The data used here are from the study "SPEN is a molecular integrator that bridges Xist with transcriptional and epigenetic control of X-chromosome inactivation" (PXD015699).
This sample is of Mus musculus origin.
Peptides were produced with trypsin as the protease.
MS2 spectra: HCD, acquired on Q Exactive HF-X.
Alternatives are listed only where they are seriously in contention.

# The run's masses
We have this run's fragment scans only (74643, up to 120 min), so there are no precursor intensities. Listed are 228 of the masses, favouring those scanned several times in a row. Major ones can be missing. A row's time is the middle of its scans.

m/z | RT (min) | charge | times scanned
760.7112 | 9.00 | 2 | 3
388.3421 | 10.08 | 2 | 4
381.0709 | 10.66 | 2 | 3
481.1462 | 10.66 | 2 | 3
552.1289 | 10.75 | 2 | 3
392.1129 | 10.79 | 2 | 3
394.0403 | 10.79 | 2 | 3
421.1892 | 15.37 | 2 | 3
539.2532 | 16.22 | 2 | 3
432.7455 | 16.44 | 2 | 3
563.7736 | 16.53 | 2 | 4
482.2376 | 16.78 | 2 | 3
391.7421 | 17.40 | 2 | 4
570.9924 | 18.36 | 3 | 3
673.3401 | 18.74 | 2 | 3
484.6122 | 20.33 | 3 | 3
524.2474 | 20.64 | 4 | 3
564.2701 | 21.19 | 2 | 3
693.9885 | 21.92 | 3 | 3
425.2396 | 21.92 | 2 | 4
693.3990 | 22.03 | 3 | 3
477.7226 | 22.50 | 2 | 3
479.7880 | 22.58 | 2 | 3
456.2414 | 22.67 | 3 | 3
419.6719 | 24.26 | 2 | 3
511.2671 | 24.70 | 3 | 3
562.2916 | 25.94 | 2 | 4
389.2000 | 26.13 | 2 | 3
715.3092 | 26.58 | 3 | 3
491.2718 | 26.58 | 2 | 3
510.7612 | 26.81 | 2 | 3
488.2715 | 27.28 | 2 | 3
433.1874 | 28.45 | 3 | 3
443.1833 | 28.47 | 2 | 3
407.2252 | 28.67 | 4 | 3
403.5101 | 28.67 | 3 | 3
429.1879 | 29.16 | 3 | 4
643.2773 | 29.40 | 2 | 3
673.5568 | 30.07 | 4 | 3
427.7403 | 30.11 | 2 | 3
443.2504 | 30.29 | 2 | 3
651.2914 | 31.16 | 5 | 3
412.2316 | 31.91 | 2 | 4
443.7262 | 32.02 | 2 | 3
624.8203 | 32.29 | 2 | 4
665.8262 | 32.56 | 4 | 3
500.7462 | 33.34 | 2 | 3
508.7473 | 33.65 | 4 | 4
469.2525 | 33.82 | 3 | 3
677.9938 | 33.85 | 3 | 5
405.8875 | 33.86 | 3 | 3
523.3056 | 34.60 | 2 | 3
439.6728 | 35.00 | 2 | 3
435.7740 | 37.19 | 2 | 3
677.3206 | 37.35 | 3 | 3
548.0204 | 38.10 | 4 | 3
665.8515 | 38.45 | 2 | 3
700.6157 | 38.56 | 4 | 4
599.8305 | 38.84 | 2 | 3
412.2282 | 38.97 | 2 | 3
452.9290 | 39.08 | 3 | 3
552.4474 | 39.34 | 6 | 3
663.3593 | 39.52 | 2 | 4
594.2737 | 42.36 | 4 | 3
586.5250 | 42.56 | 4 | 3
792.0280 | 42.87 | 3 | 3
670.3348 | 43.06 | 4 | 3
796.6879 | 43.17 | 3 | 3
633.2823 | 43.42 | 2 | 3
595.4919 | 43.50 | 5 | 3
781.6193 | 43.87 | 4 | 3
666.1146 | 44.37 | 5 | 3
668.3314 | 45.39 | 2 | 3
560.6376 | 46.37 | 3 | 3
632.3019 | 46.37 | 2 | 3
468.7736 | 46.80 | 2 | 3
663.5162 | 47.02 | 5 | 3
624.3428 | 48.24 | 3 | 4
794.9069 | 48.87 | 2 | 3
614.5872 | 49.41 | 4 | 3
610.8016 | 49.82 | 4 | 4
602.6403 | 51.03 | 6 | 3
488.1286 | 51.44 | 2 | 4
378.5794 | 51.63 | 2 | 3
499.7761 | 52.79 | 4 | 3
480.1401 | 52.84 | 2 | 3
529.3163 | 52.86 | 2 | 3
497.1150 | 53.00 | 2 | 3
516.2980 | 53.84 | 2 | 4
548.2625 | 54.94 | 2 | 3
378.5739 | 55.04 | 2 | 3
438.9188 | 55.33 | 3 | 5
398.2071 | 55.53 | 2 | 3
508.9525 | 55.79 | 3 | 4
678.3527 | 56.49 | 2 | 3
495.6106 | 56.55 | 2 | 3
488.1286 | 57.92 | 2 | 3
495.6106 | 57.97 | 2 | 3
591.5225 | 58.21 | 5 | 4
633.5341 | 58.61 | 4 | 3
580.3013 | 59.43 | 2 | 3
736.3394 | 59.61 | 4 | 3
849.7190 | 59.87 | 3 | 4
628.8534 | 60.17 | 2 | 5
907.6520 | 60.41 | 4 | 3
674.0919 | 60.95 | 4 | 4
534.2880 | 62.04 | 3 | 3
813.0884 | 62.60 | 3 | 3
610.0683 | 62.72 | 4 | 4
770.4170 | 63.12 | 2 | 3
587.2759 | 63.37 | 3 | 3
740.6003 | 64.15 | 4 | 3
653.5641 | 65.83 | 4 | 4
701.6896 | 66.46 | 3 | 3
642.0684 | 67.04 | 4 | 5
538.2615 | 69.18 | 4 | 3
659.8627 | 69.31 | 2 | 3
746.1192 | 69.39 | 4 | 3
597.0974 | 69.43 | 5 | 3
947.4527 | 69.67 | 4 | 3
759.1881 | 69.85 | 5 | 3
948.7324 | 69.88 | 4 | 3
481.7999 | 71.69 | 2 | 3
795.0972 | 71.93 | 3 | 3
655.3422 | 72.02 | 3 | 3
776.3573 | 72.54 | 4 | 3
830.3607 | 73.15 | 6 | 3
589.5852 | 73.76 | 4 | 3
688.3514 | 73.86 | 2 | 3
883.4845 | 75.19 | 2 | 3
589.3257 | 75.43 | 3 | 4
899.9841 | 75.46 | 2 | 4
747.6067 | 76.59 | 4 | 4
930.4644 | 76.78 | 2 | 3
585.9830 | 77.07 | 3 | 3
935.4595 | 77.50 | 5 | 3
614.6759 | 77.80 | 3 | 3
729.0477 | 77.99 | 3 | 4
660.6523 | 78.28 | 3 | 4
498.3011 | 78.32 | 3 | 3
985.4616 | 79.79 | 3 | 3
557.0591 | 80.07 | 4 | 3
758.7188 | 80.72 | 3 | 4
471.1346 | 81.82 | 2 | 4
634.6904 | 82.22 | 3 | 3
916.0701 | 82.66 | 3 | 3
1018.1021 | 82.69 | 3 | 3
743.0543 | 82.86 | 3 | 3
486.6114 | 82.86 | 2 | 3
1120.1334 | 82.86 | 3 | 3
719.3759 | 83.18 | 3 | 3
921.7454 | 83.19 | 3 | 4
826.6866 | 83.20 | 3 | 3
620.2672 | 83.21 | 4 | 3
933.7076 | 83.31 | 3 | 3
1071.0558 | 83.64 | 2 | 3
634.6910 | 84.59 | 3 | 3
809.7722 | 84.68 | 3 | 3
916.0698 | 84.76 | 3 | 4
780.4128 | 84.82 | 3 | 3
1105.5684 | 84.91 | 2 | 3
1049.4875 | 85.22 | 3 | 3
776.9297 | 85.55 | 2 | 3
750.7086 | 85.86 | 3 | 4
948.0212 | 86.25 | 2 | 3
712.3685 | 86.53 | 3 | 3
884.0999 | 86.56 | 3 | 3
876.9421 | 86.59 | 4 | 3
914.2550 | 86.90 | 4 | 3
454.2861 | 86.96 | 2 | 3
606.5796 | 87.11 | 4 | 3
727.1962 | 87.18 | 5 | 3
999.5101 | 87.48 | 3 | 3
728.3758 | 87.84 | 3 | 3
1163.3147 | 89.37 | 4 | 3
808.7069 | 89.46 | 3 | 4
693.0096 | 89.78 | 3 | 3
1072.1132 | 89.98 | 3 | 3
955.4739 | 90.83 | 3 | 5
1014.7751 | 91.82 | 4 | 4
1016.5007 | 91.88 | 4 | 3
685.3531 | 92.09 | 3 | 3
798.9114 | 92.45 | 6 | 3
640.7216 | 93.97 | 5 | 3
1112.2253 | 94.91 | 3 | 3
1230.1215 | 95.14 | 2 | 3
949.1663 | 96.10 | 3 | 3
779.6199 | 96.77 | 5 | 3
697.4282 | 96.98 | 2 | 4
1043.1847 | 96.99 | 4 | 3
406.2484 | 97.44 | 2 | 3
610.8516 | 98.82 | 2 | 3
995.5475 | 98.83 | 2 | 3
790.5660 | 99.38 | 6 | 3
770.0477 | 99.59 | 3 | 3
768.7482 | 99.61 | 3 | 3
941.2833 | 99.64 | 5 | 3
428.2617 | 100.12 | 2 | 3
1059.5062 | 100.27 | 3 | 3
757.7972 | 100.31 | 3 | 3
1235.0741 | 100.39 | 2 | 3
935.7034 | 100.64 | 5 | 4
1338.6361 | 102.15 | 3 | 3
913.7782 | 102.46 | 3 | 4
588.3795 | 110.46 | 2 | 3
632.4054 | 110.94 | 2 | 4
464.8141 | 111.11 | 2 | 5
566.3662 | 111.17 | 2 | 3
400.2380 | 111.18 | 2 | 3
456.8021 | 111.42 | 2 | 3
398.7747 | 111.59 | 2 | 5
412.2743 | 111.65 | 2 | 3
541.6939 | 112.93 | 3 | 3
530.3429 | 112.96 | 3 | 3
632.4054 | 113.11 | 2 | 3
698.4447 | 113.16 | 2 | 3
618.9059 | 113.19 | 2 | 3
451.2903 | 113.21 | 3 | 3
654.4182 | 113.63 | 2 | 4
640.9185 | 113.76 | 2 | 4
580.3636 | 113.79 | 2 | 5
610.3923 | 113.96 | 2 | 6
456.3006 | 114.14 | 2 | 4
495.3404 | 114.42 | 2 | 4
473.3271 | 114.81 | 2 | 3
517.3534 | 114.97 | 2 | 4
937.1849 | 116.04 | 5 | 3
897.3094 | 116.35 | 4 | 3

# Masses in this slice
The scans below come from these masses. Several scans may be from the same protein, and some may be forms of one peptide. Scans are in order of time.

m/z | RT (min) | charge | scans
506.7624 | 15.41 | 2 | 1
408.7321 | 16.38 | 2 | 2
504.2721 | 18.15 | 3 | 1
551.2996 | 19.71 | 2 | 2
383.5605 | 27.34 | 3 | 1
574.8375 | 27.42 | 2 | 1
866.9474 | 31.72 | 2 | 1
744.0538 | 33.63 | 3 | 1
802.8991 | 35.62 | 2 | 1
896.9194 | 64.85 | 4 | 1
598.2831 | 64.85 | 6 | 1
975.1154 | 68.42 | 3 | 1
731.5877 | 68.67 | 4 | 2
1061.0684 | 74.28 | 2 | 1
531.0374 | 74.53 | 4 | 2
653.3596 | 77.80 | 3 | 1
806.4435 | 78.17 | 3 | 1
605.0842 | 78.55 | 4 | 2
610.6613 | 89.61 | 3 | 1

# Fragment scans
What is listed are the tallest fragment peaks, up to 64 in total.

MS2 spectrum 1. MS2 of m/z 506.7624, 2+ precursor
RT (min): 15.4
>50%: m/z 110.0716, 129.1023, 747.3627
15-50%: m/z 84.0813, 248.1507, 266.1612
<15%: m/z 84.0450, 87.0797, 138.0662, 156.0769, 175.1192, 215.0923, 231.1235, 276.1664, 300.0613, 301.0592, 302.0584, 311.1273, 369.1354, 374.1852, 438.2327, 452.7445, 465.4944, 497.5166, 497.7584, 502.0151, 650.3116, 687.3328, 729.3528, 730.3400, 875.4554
Identified fragments:
- 175.1192: y1
- 276.1664: y2
- 650.3116: y6
- 747.3627: y7
- 374.1852: y7^2
- 875.4554: y8
- 438.2327: y8^2
- 266.1612: b2
- 729.3528: y7-H2O
- 730.3400: y7-NH3
- 248.1507: b2-H2O
- 497.7584: precursor-H2O^2
- 84.0450: imm. E-H2O
- 84.0813: imm. K-NH3
- 110.0716: imm. H
Suggested sequence: HKPGSTETR, probability 99%

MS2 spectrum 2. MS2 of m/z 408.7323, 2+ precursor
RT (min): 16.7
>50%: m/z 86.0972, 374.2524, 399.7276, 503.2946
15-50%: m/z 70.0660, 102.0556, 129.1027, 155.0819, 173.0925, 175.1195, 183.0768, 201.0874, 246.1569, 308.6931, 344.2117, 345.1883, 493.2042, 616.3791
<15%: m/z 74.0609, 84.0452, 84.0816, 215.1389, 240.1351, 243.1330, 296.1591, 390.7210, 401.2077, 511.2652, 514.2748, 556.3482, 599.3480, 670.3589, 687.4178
Identified fragments:
- 175.1195: y1
- 246.1569: y2
- 374.2524: y3
- 503.2946: y4
- 616.3791: y5
- 308.6931: y5^2
- 687.4178: y6
- 344.2117: y6^2
- 201.0874: b2
- 599.3480: y5-NH3
- 183.0768: b2-H2O
- 296.1591: b3-H2O
- 102.0556: a1
- 173.0925: a2
- 399.7276: precursor-H2O^2
- 215.1389: LE-CO internal
- 243.1330: LE internal
- 84.0452: imm. E-H2O
- 84.0816: imm. K-NH3
- 86.0972: imm. L/I
Suggested sequence: EALEKAR, probability 99%

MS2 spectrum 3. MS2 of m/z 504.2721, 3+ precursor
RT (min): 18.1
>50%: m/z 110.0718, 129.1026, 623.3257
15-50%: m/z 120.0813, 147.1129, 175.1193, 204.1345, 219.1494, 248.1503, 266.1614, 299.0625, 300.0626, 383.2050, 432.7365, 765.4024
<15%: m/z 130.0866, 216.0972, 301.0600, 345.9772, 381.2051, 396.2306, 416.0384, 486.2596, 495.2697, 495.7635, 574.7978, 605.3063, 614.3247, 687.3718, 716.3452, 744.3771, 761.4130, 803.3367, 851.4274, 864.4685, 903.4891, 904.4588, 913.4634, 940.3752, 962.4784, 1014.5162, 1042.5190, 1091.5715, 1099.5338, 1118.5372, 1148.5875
Compared with scan 1, the neutral mass is about 498.28 Da heavier. Shared peaks include that scan's b2. Moved by the same mass, divided by the ion's charge: scan 1's y6 to 1148.5875 (y11 here), y7^2 to 623.3257 (y12^2 here), y8^2 to 687.3718 (y13^2 here).
Identified fragments:
- 147.1129: y1
- 204.1345: y2
- 903.4891: y8
- 1091.5715: y10
- 1148.5875: y11
- 574.7978: y11^2
- 623.3257: y12^2
- 687.3718: y13^2
- 266.1614: b2
- 129.1026: y1-H2O
- 130.0866: y1-NH3
- 614.3247: y12-H2O^2
- 248.1503: b2-H2O
- 110.0718: imm. H
Suggested sequence: HKPGSTETRALEGK, probability 99%

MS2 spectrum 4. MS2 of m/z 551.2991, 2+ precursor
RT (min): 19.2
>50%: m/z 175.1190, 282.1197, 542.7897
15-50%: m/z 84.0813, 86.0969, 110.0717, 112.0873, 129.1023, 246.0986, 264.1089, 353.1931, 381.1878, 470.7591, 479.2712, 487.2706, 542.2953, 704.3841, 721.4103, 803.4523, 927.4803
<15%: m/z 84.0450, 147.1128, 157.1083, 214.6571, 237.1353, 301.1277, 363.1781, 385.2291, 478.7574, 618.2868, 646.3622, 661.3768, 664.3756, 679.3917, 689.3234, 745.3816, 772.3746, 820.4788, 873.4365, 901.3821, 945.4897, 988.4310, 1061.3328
Identified fragments:
- 175.1190: y1
- 721.4103: y6
- 820.4788: y7
- 479.2712: y8^2
- 282.1197: b3
- 381.1878: b4
- 927.4803: b9
- 157.1083: y1-H2O
- 385.2291: y3-NH3
- 704.3841: y6-NH3
- 803.4523: y7-NH3
- 470.7591: y8-NH3^2
- 264.1089: b3-H2O
- 363.1781: b4-H2O
- 353.1931: a4
- 542.2953: precursor-H2O^2
- 542.7897: precursor-NH3^2
- 237.1353: HV internal
- 110.0717: imm. H
- 112.0873: imm. R-NH3
Suggested sequence: GSHVFTAARR, probability 90%

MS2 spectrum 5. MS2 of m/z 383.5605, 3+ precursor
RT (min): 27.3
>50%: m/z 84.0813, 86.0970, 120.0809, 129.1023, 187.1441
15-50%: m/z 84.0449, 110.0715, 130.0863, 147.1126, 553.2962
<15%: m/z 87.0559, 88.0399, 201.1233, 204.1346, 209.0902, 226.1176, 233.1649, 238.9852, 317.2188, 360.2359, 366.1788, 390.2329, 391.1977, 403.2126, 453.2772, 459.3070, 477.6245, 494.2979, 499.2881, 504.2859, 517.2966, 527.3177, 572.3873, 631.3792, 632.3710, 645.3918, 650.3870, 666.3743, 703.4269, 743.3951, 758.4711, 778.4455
Identified fragments:
- 147.1126: y1
- 517.2966: y4
- 645.3918: y5
- 758.4711: y6
- 453.2772: y7^2
- 391.1977: b3
- 504.2859: b4
- 632.3710: b5
- 129.1023: y1-H2O
- 130.0863: y1-NH3
- 499.2881: y4-H2O
- 226.1176: b2-H2O
- 743.3951: b6-H2O
- 88.0399: a1
- 84.0449: imm. E-H2O
- 84.0813: imm. K-NH3
- 86.0970: imm. L/I
- 120.0809: imm. F
Suggested sequence: DKFLKEQIK, probability 99%

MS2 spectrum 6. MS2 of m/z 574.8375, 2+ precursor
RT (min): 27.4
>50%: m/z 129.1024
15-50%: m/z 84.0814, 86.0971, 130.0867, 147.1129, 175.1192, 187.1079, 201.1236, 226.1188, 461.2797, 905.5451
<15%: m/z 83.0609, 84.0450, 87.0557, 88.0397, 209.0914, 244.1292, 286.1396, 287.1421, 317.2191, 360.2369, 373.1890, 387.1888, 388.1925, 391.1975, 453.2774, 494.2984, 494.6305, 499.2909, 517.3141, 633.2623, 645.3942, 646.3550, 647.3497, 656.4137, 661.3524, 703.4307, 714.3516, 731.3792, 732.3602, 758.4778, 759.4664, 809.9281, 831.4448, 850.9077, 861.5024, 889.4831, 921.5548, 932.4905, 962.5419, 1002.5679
Same neutral mass as scan 5, in a different charge state and at about the same time. Shared peaks include scan 5's b3, y1, y5, y6 and y7^2.
Identified fragments:
- 147.1129: y1
- 645.3942: y5
- 758.4778: y6
- 905.5451: y7
- 453.2774: y7^2
- 244.1292: b2
- 391.1975: b3
- 889.4831: b7
- 1002.5679: b8
- 129.1024: y1-H2O
- 130.0867: y1-NH3
- 499.2909: y4-H2O
- 226.1188: b2-H2O
- 373.1890: b3-H2O
- 88.0397: a1
- 84.0450: imm. E-H2O
- 84.0814: imm. K-NH3
- 86.0971: imm. L/I
Suggested sequence: DKFLKEQIK, probability 99%

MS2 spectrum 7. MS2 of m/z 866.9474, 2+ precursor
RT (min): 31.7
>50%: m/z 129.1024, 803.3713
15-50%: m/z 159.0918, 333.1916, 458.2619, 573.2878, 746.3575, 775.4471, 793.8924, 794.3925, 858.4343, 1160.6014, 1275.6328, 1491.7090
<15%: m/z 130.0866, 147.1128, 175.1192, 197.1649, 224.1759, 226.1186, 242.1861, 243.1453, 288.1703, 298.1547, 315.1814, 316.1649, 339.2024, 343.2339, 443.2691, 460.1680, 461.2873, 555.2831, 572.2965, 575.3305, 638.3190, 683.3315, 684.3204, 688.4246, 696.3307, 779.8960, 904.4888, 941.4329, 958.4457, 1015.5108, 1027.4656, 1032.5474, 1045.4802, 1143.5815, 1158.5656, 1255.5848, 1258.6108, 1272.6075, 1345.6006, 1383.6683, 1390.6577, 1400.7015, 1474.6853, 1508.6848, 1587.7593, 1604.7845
Identified fragments:
- 147.1128: y1
- 333.1916: y2
- 461.2873: y3
- 575.3305: y4
- 775.4471: y6
- 904.4888: y7
- 1032.5474: y8
- 1160.6014: y9
- 1275.6328: y10
- 638.3190: y10^2
- 1390.6577: y11
- 1491.7090: y12
- 746.3575: y12^2
- 1604.7845: y13
- 242.1861: b2
- 343.2339: b3
- 458.2619: b4
- 573.2878: b5
- 958.4457: b8
- 1045.4802: b9
- 1158.5656: b10
- 1272.6075: b11
- 1400.7015: b12
- 793.8924: b13^2
- 129.1024: y1-H2O
- 130.0866: y1-NH3
- 315.1814: y2-H2O
- 316.1649: y2-NH3
- 1143.5815: y9-NH3
- 572.2965: y9-NH3^2
- 1258.6108: y10-NH3
- 1474.6853: y12-NH3
- 1587.7593: y13-NH3
- 794.3925: y13-NH3^2
- 224.1759: b2-H2O
- 555.2831: b5-H2O
- 683.3315: b6-H2O
- 684.3204: b6-NH3
- 1027.4656: b9-H2O
- 1255.5848: b11-NH3
- 1383.6683: b12-NH3
- 858.4343: precursor-NH3^2
- 243.1453: NK internal
- 460.1680: TDDQ internal
- 159.0918: imm. W
Suggested sequence: KITDDQQESLNKWK, probability 99%

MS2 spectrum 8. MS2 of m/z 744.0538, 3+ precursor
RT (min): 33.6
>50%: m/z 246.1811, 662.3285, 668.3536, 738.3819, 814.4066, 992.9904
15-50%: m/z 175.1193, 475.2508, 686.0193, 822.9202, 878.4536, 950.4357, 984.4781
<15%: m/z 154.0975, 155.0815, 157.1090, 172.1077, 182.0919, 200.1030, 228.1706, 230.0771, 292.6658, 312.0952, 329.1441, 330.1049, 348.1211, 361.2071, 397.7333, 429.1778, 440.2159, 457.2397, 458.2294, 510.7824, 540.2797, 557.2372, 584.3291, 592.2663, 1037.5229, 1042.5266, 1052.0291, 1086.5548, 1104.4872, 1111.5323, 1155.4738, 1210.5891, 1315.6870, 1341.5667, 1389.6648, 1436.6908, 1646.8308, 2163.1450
Identified fragments:
- 246.1811: y2
- 361.2071: y3
- 475.2508: y4
- 1111.5323: y9
- 1210.5891: y10
- 1436.6908: y12
- 1646.8308: y14
- 1037.5229: y18^2
- 584.3291: b5
- 292.6658: b5^2
- 397.7333: b7^2
- 510.7824: b9^2
- 668.3536: b12^2
- 814.4066: b14^2
- 878.4536: b15^2
- 992.9904: b17^2
- 1042.5266: b18^2
- 228.1706: y2-H2O
- 457.2397: y4-H2O
- 458.2294: y4-NH3
- 984.4781: b17-NH3^2
- 738.3819: precursor-NH3^3
- 230.0771: ND internal
- 329.1441: NDV internal
Suggested sequence: RSPSRPLPEVTDEYKNDVK, probability 99%

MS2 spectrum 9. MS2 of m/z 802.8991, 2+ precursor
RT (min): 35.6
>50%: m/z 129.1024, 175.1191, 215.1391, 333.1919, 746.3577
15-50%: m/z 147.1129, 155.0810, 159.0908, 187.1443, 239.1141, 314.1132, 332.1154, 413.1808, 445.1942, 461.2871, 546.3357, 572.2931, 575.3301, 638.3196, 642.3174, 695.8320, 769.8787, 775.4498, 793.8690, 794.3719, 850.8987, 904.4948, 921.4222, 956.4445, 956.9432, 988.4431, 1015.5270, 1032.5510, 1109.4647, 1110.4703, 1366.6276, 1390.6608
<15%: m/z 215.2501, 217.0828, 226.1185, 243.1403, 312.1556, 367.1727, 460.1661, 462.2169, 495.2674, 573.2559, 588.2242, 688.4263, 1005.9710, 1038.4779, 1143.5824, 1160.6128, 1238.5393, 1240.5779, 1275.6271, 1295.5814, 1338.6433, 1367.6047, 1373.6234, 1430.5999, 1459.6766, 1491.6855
Relative to scan 7, this peptide measures about 128.10 Da lighter. Recurring here: that scan's y7, y8, y9, y10, y10^2, y11, y12 and y12^2. Shifted by that mass: that scan's b3 to 215.1391 (b2 here), b5 to 445.1942 (b4 here).
Identified fragments:
- 147.1129: y1
- 333.1919: y2
- 461.2871: y3
- 575.3301: y4
- 688.4263: y5
- 775.4498: y6
- 904.4948: y7
- 1032.5510: y8
- 1160.6128: y9
- 1275.6271: y10
- 638.3196: y10^2
- 1390.6608: y11
- 695.8320: y11^2
- 1491.6855: y12
- 746.3577: y12^2
- 215.1391: b2
- 445.1942: b4
- 573.2559: b5
- 129.1024: y1-H2O
- 1015.5270: y8-NH3
- 1143.5824: y9-NH3
- 572.2931: y9-NH3^2
- 1373.6234: y11-NH3
- 312.1556: b3-H2O
- 187.1443: a2
- 217.0828: TD internal
- 460.1661: TDDQ internal
- 159.0908: imm. W
Suggested sequence: ITDDQQESLNKWK, probability 99%

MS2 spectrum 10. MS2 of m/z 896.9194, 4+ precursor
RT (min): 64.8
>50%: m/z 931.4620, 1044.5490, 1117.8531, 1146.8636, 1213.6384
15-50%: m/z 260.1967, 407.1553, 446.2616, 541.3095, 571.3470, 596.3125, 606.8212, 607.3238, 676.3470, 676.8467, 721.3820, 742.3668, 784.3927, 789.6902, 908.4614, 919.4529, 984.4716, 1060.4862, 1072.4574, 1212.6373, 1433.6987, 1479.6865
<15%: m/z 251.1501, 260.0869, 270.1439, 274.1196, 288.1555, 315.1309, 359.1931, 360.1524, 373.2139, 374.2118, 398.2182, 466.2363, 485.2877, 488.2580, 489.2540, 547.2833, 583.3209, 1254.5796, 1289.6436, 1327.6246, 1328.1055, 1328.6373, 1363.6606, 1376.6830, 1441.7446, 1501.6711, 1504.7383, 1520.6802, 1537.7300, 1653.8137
Identified fragments:
- 260.1967: y2
- 446.2616: y4
- 583.3209: y5
- 784.3927: y7
- 931.4620: y8
- 466.2363: y8^2
- 1044.5490: y9
- 596.3125: y10^2
- 1441.7446: y12
- 721.3820: y12^2
- 1072.4574: b19^2
- 1501.6711: b26^2
- 1146.8636: b30^3
- 251.1501: LH internal
- 260.0869: SGD internal
- 274.1196: GCL internal
- 398.2182: LHF internal
- 407.1553: FSGD internal
Suggested sequence: M(ox)GCLLKFSGDLDDQTCREDLHFLFSNHGEIK, probability 90%

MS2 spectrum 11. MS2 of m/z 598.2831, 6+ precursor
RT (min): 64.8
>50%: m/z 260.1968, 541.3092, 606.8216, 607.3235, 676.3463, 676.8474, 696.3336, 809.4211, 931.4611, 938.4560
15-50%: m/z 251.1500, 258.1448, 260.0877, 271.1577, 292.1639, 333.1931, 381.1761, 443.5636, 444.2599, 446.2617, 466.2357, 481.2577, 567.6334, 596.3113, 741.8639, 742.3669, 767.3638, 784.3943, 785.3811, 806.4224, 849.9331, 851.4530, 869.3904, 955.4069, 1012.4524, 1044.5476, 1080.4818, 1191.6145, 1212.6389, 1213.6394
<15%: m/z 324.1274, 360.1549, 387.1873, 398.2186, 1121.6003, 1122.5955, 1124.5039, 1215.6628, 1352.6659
Same neutral mass as scan 10, at another charge and at about the same time. Recurring here: scan 10's y2, y4, y7, y8, y8^2, y9 and y10^2.
Identified fragments:
- 260.1968: y2
- 446.2617: y4
- 292.1639: y5^2
- 784.3943: y7
- 931.4611: y8
- 466.2357: y8^2
- 1044.5476: y9
- 1191.6145: y10
- 596.3113: y10^2
- 443.5636: y11^3
- 481.2577: y12^3
- 767.3638: y7-NH3
- 260.0877: SGD internal
- 324.1274: HGE internal
- 398.2186: LHF internal
Suggested sequence: M(ox)GCLLKFSGDLDDQTCREDLHFLFSNHGEIK, probability 90%
Apparently also in the isolation window: LEEERHTLITEMVALNPDFKPPADYKPPATR (6+, m/z 597.31): y4 444.2599, y5 541.3092, b9 1121.6003, y11 1212.6389

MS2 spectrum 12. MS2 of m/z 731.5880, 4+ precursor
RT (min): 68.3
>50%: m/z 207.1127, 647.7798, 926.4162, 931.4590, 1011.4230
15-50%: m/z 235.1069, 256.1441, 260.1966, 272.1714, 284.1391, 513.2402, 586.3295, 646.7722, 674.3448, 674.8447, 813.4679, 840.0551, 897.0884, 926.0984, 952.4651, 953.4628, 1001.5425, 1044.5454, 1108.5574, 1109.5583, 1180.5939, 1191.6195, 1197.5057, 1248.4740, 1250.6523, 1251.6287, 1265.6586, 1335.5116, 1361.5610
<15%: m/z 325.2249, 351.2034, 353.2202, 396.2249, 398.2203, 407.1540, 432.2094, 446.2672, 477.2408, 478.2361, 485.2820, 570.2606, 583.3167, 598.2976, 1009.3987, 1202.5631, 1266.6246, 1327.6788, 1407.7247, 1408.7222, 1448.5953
Compared with scan 10, this peptide measures about 661.33 Da lighter. Recurring here: that scan's y2, y4, y5, y8 and y9. Moved by the same mass, divided by the ion's charge: that scan's b30^3 to 926.4162 (b24^3 here).
Identified fragments:
- 260.1966: y2
- 446.2672: y4
- 583.3167: y5
- 931.4590: y8
- 1044.5454: y9
- 1191.6195: y10
- 1202.5631: y20^2
- 897.0884: y23^3
- 926.0984: y24^3
- 235.1069: b2
- 407.1540: b4
- 926.4162: b24^3
- 207.1127: a2
- 398.2203: LHF internal
Suggested sequence: FSGDLDDQTCREDLHFLFSNHGEIK, probability 90%

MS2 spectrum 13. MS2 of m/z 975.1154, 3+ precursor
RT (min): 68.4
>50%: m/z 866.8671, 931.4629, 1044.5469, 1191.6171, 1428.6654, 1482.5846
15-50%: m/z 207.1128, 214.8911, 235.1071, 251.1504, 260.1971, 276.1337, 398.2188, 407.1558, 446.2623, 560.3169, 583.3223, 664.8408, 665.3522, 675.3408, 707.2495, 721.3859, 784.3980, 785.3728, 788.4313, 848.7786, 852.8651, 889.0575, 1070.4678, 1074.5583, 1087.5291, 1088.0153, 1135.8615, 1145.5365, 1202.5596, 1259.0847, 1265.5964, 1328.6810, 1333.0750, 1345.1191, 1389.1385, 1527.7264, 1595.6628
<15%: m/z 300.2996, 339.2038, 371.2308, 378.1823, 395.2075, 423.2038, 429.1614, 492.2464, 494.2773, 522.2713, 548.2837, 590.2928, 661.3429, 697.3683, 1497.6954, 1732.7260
Same neutral mass as scan 12, in a different charge state and at about the same time. Shared peaks include scan 12's b4, y2, y4, y5, y8, y9, y10 and y20^2.
Identified fragments:
- 260.1971: y2
- 446.2623: y4
- 583.3223: y5
- 697.3683: y6
- 784.3980: y7
- 931.4629: y8
- 1044.5469: y9
- 1191.6171: y10
- 1328.6810: y11
- 664.8408: y11^2
- 721.3859: y12^2
- 1087.5291: y18^2
- 1202.5596: y20^2
- 1259.0847: y21^2
- 1345.1191: y23^2
- 235.1071: b2
- 407.1558: b4
- 1482.5846: b13
- 1595.6628: b14
- 1732.7260: b15
- 866.8671: b15^2
- 1070.4678: b18^2
- 1389.1385: b24^2
- 371.2308: y3-H2O
- 207.1128: a2
- 251.1504: LH internal
- 398.2188: LHF internal
Suggested sequence: FSGDLDDQTCREDLHFLFSNHGEIK, probability 99%

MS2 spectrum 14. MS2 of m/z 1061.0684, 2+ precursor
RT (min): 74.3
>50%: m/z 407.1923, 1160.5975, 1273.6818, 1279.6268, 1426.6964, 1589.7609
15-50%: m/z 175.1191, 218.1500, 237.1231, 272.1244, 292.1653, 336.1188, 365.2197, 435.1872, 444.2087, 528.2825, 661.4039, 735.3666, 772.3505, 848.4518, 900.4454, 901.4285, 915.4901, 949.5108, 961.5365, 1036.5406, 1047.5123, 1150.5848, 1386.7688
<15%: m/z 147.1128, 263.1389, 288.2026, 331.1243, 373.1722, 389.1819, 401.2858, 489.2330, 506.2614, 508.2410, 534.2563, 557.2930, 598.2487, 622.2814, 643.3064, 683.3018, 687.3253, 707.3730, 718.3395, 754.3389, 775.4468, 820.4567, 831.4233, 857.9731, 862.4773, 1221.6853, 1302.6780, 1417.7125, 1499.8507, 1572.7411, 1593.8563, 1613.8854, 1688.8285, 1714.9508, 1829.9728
Identified fragments:
- 147.1128: y1
- 218.1500: y2
- 365.2197: y3
- 528.2825: y4
- 643.3064: y5
- 772.3505: y6
- 900.4454: y7
- 1047.5123: y8
- 1160.5975: y9
- 1273.6818: y10
- 1386.7688: y11
- 1499.8507: y12
- 1613.8854: y13
- 1714.9508: y14
- 857.9731: y14^2
- 1829.9728: y15
- 915.4901: y15^2
- 292.1653: b2
- 407.1923: b3
- 508.2410: b4
- 622.2814: b5
- 735.3666: b6
- 848.4518: b7
- 961.5365: b8
- 1221.6853: b10
- 1593.8563: b13
- 754.3389: y6-H2O
- 389.1819: b3-H2O
- 718.3395: b6-NH3
- 831.4233: b7-NH3
- 707.3730: a6
- 820.4567: a7
- 331.1243: DTN internal
- 373.1722: KED internal
- 444.2087: DTNL internal
Suggested sequence: YKDTNLLILFKEDYFAK, probability 99%

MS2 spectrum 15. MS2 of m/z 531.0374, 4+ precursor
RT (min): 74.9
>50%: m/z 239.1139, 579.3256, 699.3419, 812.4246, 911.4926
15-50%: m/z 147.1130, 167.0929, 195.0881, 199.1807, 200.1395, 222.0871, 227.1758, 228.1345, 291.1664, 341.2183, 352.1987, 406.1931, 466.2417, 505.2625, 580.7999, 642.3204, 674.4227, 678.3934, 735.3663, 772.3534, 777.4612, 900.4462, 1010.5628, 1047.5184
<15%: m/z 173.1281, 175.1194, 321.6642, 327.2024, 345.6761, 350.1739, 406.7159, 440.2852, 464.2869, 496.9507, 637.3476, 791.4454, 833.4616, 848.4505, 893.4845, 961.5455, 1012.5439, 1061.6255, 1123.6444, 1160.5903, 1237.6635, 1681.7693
The same neutral mass as scan 14, in a different charge state. Shared peaks include that scan's b6, b7, b8, y1, y6, y7, y8 and y9.
Identified fragments:
- 147.1130: y1
- 772.3534: y6
- 900.4462: y7
- 1047.5184: y8
- 1160.5903: y9
- 580.7999: y9^2
- 637.3476: y10^2
- 735.3663: b6
- 848.4505: b7
- 961.5455: b8
- 200.1395: y2-H2O
Suggested sequence: YKDTNLLILFKEDYFAK, probability 90%

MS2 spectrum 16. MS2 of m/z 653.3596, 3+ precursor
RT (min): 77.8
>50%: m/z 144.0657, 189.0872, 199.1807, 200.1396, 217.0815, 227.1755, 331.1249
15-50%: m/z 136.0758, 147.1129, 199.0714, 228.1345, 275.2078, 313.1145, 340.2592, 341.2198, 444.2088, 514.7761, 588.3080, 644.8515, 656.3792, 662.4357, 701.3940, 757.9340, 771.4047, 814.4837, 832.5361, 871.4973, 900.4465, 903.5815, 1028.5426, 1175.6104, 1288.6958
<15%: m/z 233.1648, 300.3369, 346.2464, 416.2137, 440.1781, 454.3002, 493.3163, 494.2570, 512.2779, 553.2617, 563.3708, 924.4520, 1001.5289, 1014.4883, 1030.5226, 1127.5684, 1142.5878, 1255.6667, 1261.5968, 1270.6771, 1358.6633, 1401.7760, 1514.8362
Identified fragments:
- 147.1129: y1
- 275.2078: y2
- 346.2464: y3
- 493.3163: y4
- 656.3792: y5
- 771.4047: y6
- 900.4465: y7
- 1028.5426: y8
- 514.7761: y8^2
- 1175.6104: y9
- 588.3080: y9^2
- 1288.6958: y10
- 644.8515: y10^2
- 1401.7760: y11
- 701.3940: y11^2
- 757.9340: y12^2
- 814.4837: y13^2
- 871.4973: y14^2
- 217.0815: b2
- 331.1249: b3
- 444.2088: b4
- 1270.6771: y10-H2O
- 199.0714: b2-H2O
- 313.1145: b3-H2O
- 189.0872: a2
- 416.2137: a4
- 199.1807: LL-CO internal
- 200.1396: AK internal
- 227.1755: LL internal
- 228.1345: NL internal
- 340.2592: LLI internal
- 341.2198: NLL internal
- 454.3002: NLLI internal
- 136.0758: imm. Y
Suggested sequence: DTNLLILFKEDYFAKK, probability 99%

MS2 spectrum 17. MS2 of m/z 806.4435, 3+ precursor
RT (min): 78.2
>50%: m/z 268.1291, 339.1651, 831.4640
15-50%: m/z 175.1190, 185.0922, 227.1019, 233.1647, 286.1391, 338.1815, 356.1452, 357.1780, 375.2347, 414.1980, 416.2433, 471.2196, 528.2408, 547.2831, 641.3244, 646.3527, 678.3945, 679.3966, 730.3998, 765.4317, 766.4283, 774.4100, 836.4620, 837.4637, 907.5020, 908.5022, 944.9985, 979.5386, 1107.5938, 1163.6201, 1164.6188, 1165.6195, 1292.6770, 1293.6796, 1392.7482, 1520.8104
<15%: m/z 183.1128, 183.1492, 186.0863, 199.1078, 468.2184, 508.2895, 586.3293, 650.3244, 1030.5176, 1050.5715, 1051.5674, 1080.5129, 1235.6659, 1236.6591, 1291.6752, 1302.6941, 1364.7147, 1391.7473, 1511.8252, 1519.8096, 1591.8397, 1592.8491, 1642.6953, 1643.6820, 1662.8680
Identified fragments:
- 831.4640: y7
- 416.2433: y7^2
- 1302.6941: y11
- 646.3527: b5
- 233.1647: a2
Suggested sequence: FLKEQIKLDEGWVPLETMIK, probability 60%

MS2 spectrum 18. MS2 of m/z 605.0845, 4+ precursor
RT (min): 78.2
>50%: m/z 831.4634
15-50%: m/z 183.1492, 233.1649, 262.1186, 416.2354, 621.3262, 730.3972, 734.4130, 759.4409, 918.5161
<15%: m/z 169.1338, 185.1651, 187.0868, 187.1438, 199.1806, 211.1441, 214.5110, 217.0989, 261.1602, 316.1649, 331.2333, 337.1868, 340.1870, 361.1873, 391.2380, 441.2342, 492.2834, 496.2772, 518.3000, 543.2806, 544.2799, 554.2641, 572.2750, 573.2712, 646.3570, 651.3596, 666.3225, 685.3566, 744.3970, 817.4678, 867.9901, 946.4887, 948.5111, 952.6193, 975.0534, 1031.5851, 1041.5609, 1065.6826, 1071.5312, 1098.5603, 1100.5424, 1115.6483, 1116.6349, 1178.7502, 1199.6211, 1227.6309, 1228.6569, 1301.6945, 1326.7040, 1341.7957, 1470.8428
Identified fragments:
- 391.2380: y3
- 492.2834: y4
- 621.3262: y5
- 734.4130: y6
- 831.4634: y7
- 416.2354: y7^2
- 261.1602: b2
- 518.3000: b4
- 646.3570: b5
- 759.4409: b6
- 1115.6483: b9
- 651.3596: b11^2
- 744.3970: b12^2
- 233.1649: a2
- 183.1492: PL-CO internal
- 211.1441: PL internal
- 340.1870: PLE internal
- 441.2342: PLET internal
- 572.2750: PLETM internal
- 685.3566: PLETMI internal
Suggested sequence: FLKEQIKLDEGWVPLETMIK, probability 99%

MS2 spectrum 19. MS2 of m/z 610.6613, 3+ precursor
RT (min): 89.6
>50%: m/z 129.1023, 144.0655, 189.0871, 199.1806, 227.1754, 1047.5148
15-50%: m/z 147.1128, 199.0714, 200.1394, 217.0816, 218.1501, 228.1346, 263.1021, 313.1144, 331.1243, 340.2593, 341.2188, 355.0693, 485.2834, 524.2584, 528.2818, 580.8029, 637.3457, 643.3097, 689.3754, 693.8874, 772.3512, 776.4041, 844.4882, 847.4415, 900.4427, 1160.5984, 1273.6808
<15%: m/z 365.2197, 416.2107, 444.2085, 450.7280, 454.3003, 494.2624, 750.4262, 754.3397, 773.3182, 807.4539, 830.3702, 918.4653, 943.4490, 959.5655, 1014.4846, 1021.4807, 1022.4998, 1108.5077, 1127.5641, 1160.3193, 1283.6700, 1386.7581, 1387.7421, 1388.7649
Against scan 16, the neutral mass is about 128.09 Da lighter. Shared peaks include scan 16's b2, b3, b4 and y1. Shifted by that mass: scan 16's y3 to 218.1501 (y2 here), y4 to 365.2197 (y3 here), y5 to 528.2818 (y4 here), y6 to 643.3097 (y5 here), y7 to 772.3512 (y6 here).
Identified fragments:
- 147.1128: y1
- 218.1501: y2
- 365.2197: y3
- 528.2818: y4
- 643.3097: y5
- 772.3512: y6
- 900.4427: y7
- 450.7280: y7^2
- 1047.5148: y8
- 524.2584: y8^2
- 1160.5984: y9
- 580.8029: y9^2
- 1273.6808: y10
- 637.3457: y10^2
- 1386.7581: y11
- 693.8874: y11^2
- 750.4262: y12^2
- 807.4539: y13^2
- 217.0816: b2
- 331.1243: b3
- 444.2085: b4
- 129.1023: y1-H2O
- 200.1394: y2-H2O
- 754.3397: y6-H2O
- 199.0714: b2-H2O
- 313.1144: b3-H2O
- 189.0871: a2
- 416.2107: a4
- 199.1806: LL-CO internal
- 227.1754: LL internal
- 228.1346: NL internal
- 340.2593: LLI internal
- 341.2188: NLL internal
- 454.3003: NLLI internal
Suggested sequence: DTNLLILFKEDYFAK, probability 99%

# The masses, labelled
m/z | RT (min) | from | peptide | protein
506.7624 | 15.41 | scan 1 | HKPGSTETR | Ssb
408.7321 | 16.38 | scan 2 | EALEKAR | Ssb
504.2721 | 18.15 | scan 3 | HKPGSTETRALEGK | Ssb
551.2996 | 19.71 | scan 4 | GSHVFTAARR | Ssb
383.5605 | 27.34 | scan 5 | DKFLKEQIK | Ssb
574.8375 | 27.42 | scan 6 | DKFLKEQIK | Ssb
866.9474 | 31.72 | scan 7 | KITDDQQESLNKWK | Ssb
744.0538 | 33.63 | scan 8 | RSPSRPLPEVTDEYKNDVK | Ssb
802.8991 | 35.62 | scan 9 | ITDDQQESLNKWK | Ssb
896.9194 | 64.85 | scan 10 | M(ox)GCLLKFSGDLDDQTCREDLHFLFSNHGEIK | Ssb
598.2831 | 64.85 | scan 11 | M(ox)GCLLKFSGDLDDQTCREDLHFLFSNHGEIK | Ssb
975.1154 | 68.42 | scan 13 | FSGDLDDQTCREDLHFLFSNHGEIK | Ssb
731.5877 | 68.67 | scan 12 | FSGDLDDQTCREDLHFLFSNHGEIK | Ssb
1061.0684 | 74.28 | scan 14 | YKDTNLLILFKEDYFAK | Ssb
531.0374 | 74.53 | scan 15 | YKDTNLLILFKEDYFAK | Ssb
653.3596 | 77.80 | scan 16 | DTNLLILFKEDYFAKK | Ssb
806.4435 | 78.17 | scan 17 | FLKEQIKLDEGWVPLETMIK (uncertain) | Ssb, if the peptide is right
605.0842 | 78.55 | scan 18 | FLKEQIKLDEGWVPLETMIK | Ssb
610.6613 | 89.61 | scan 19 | DTNLLILFKEDYFAK | Ssb

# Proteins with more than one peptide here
- Scans 1, 2, 3, 4, 5, 6, 7, 8, 9, 10, 11, 12, 13, 14, 15, 16, 18 and 19: 14 peptides of Lupus La protein homolog (Ssb, P32067). These scans cover residues 33-54, 91-109, 175-192, 215-259, 280-286, 316-329 and 341-350 of its 415 residues. Scan 17 may belong here too.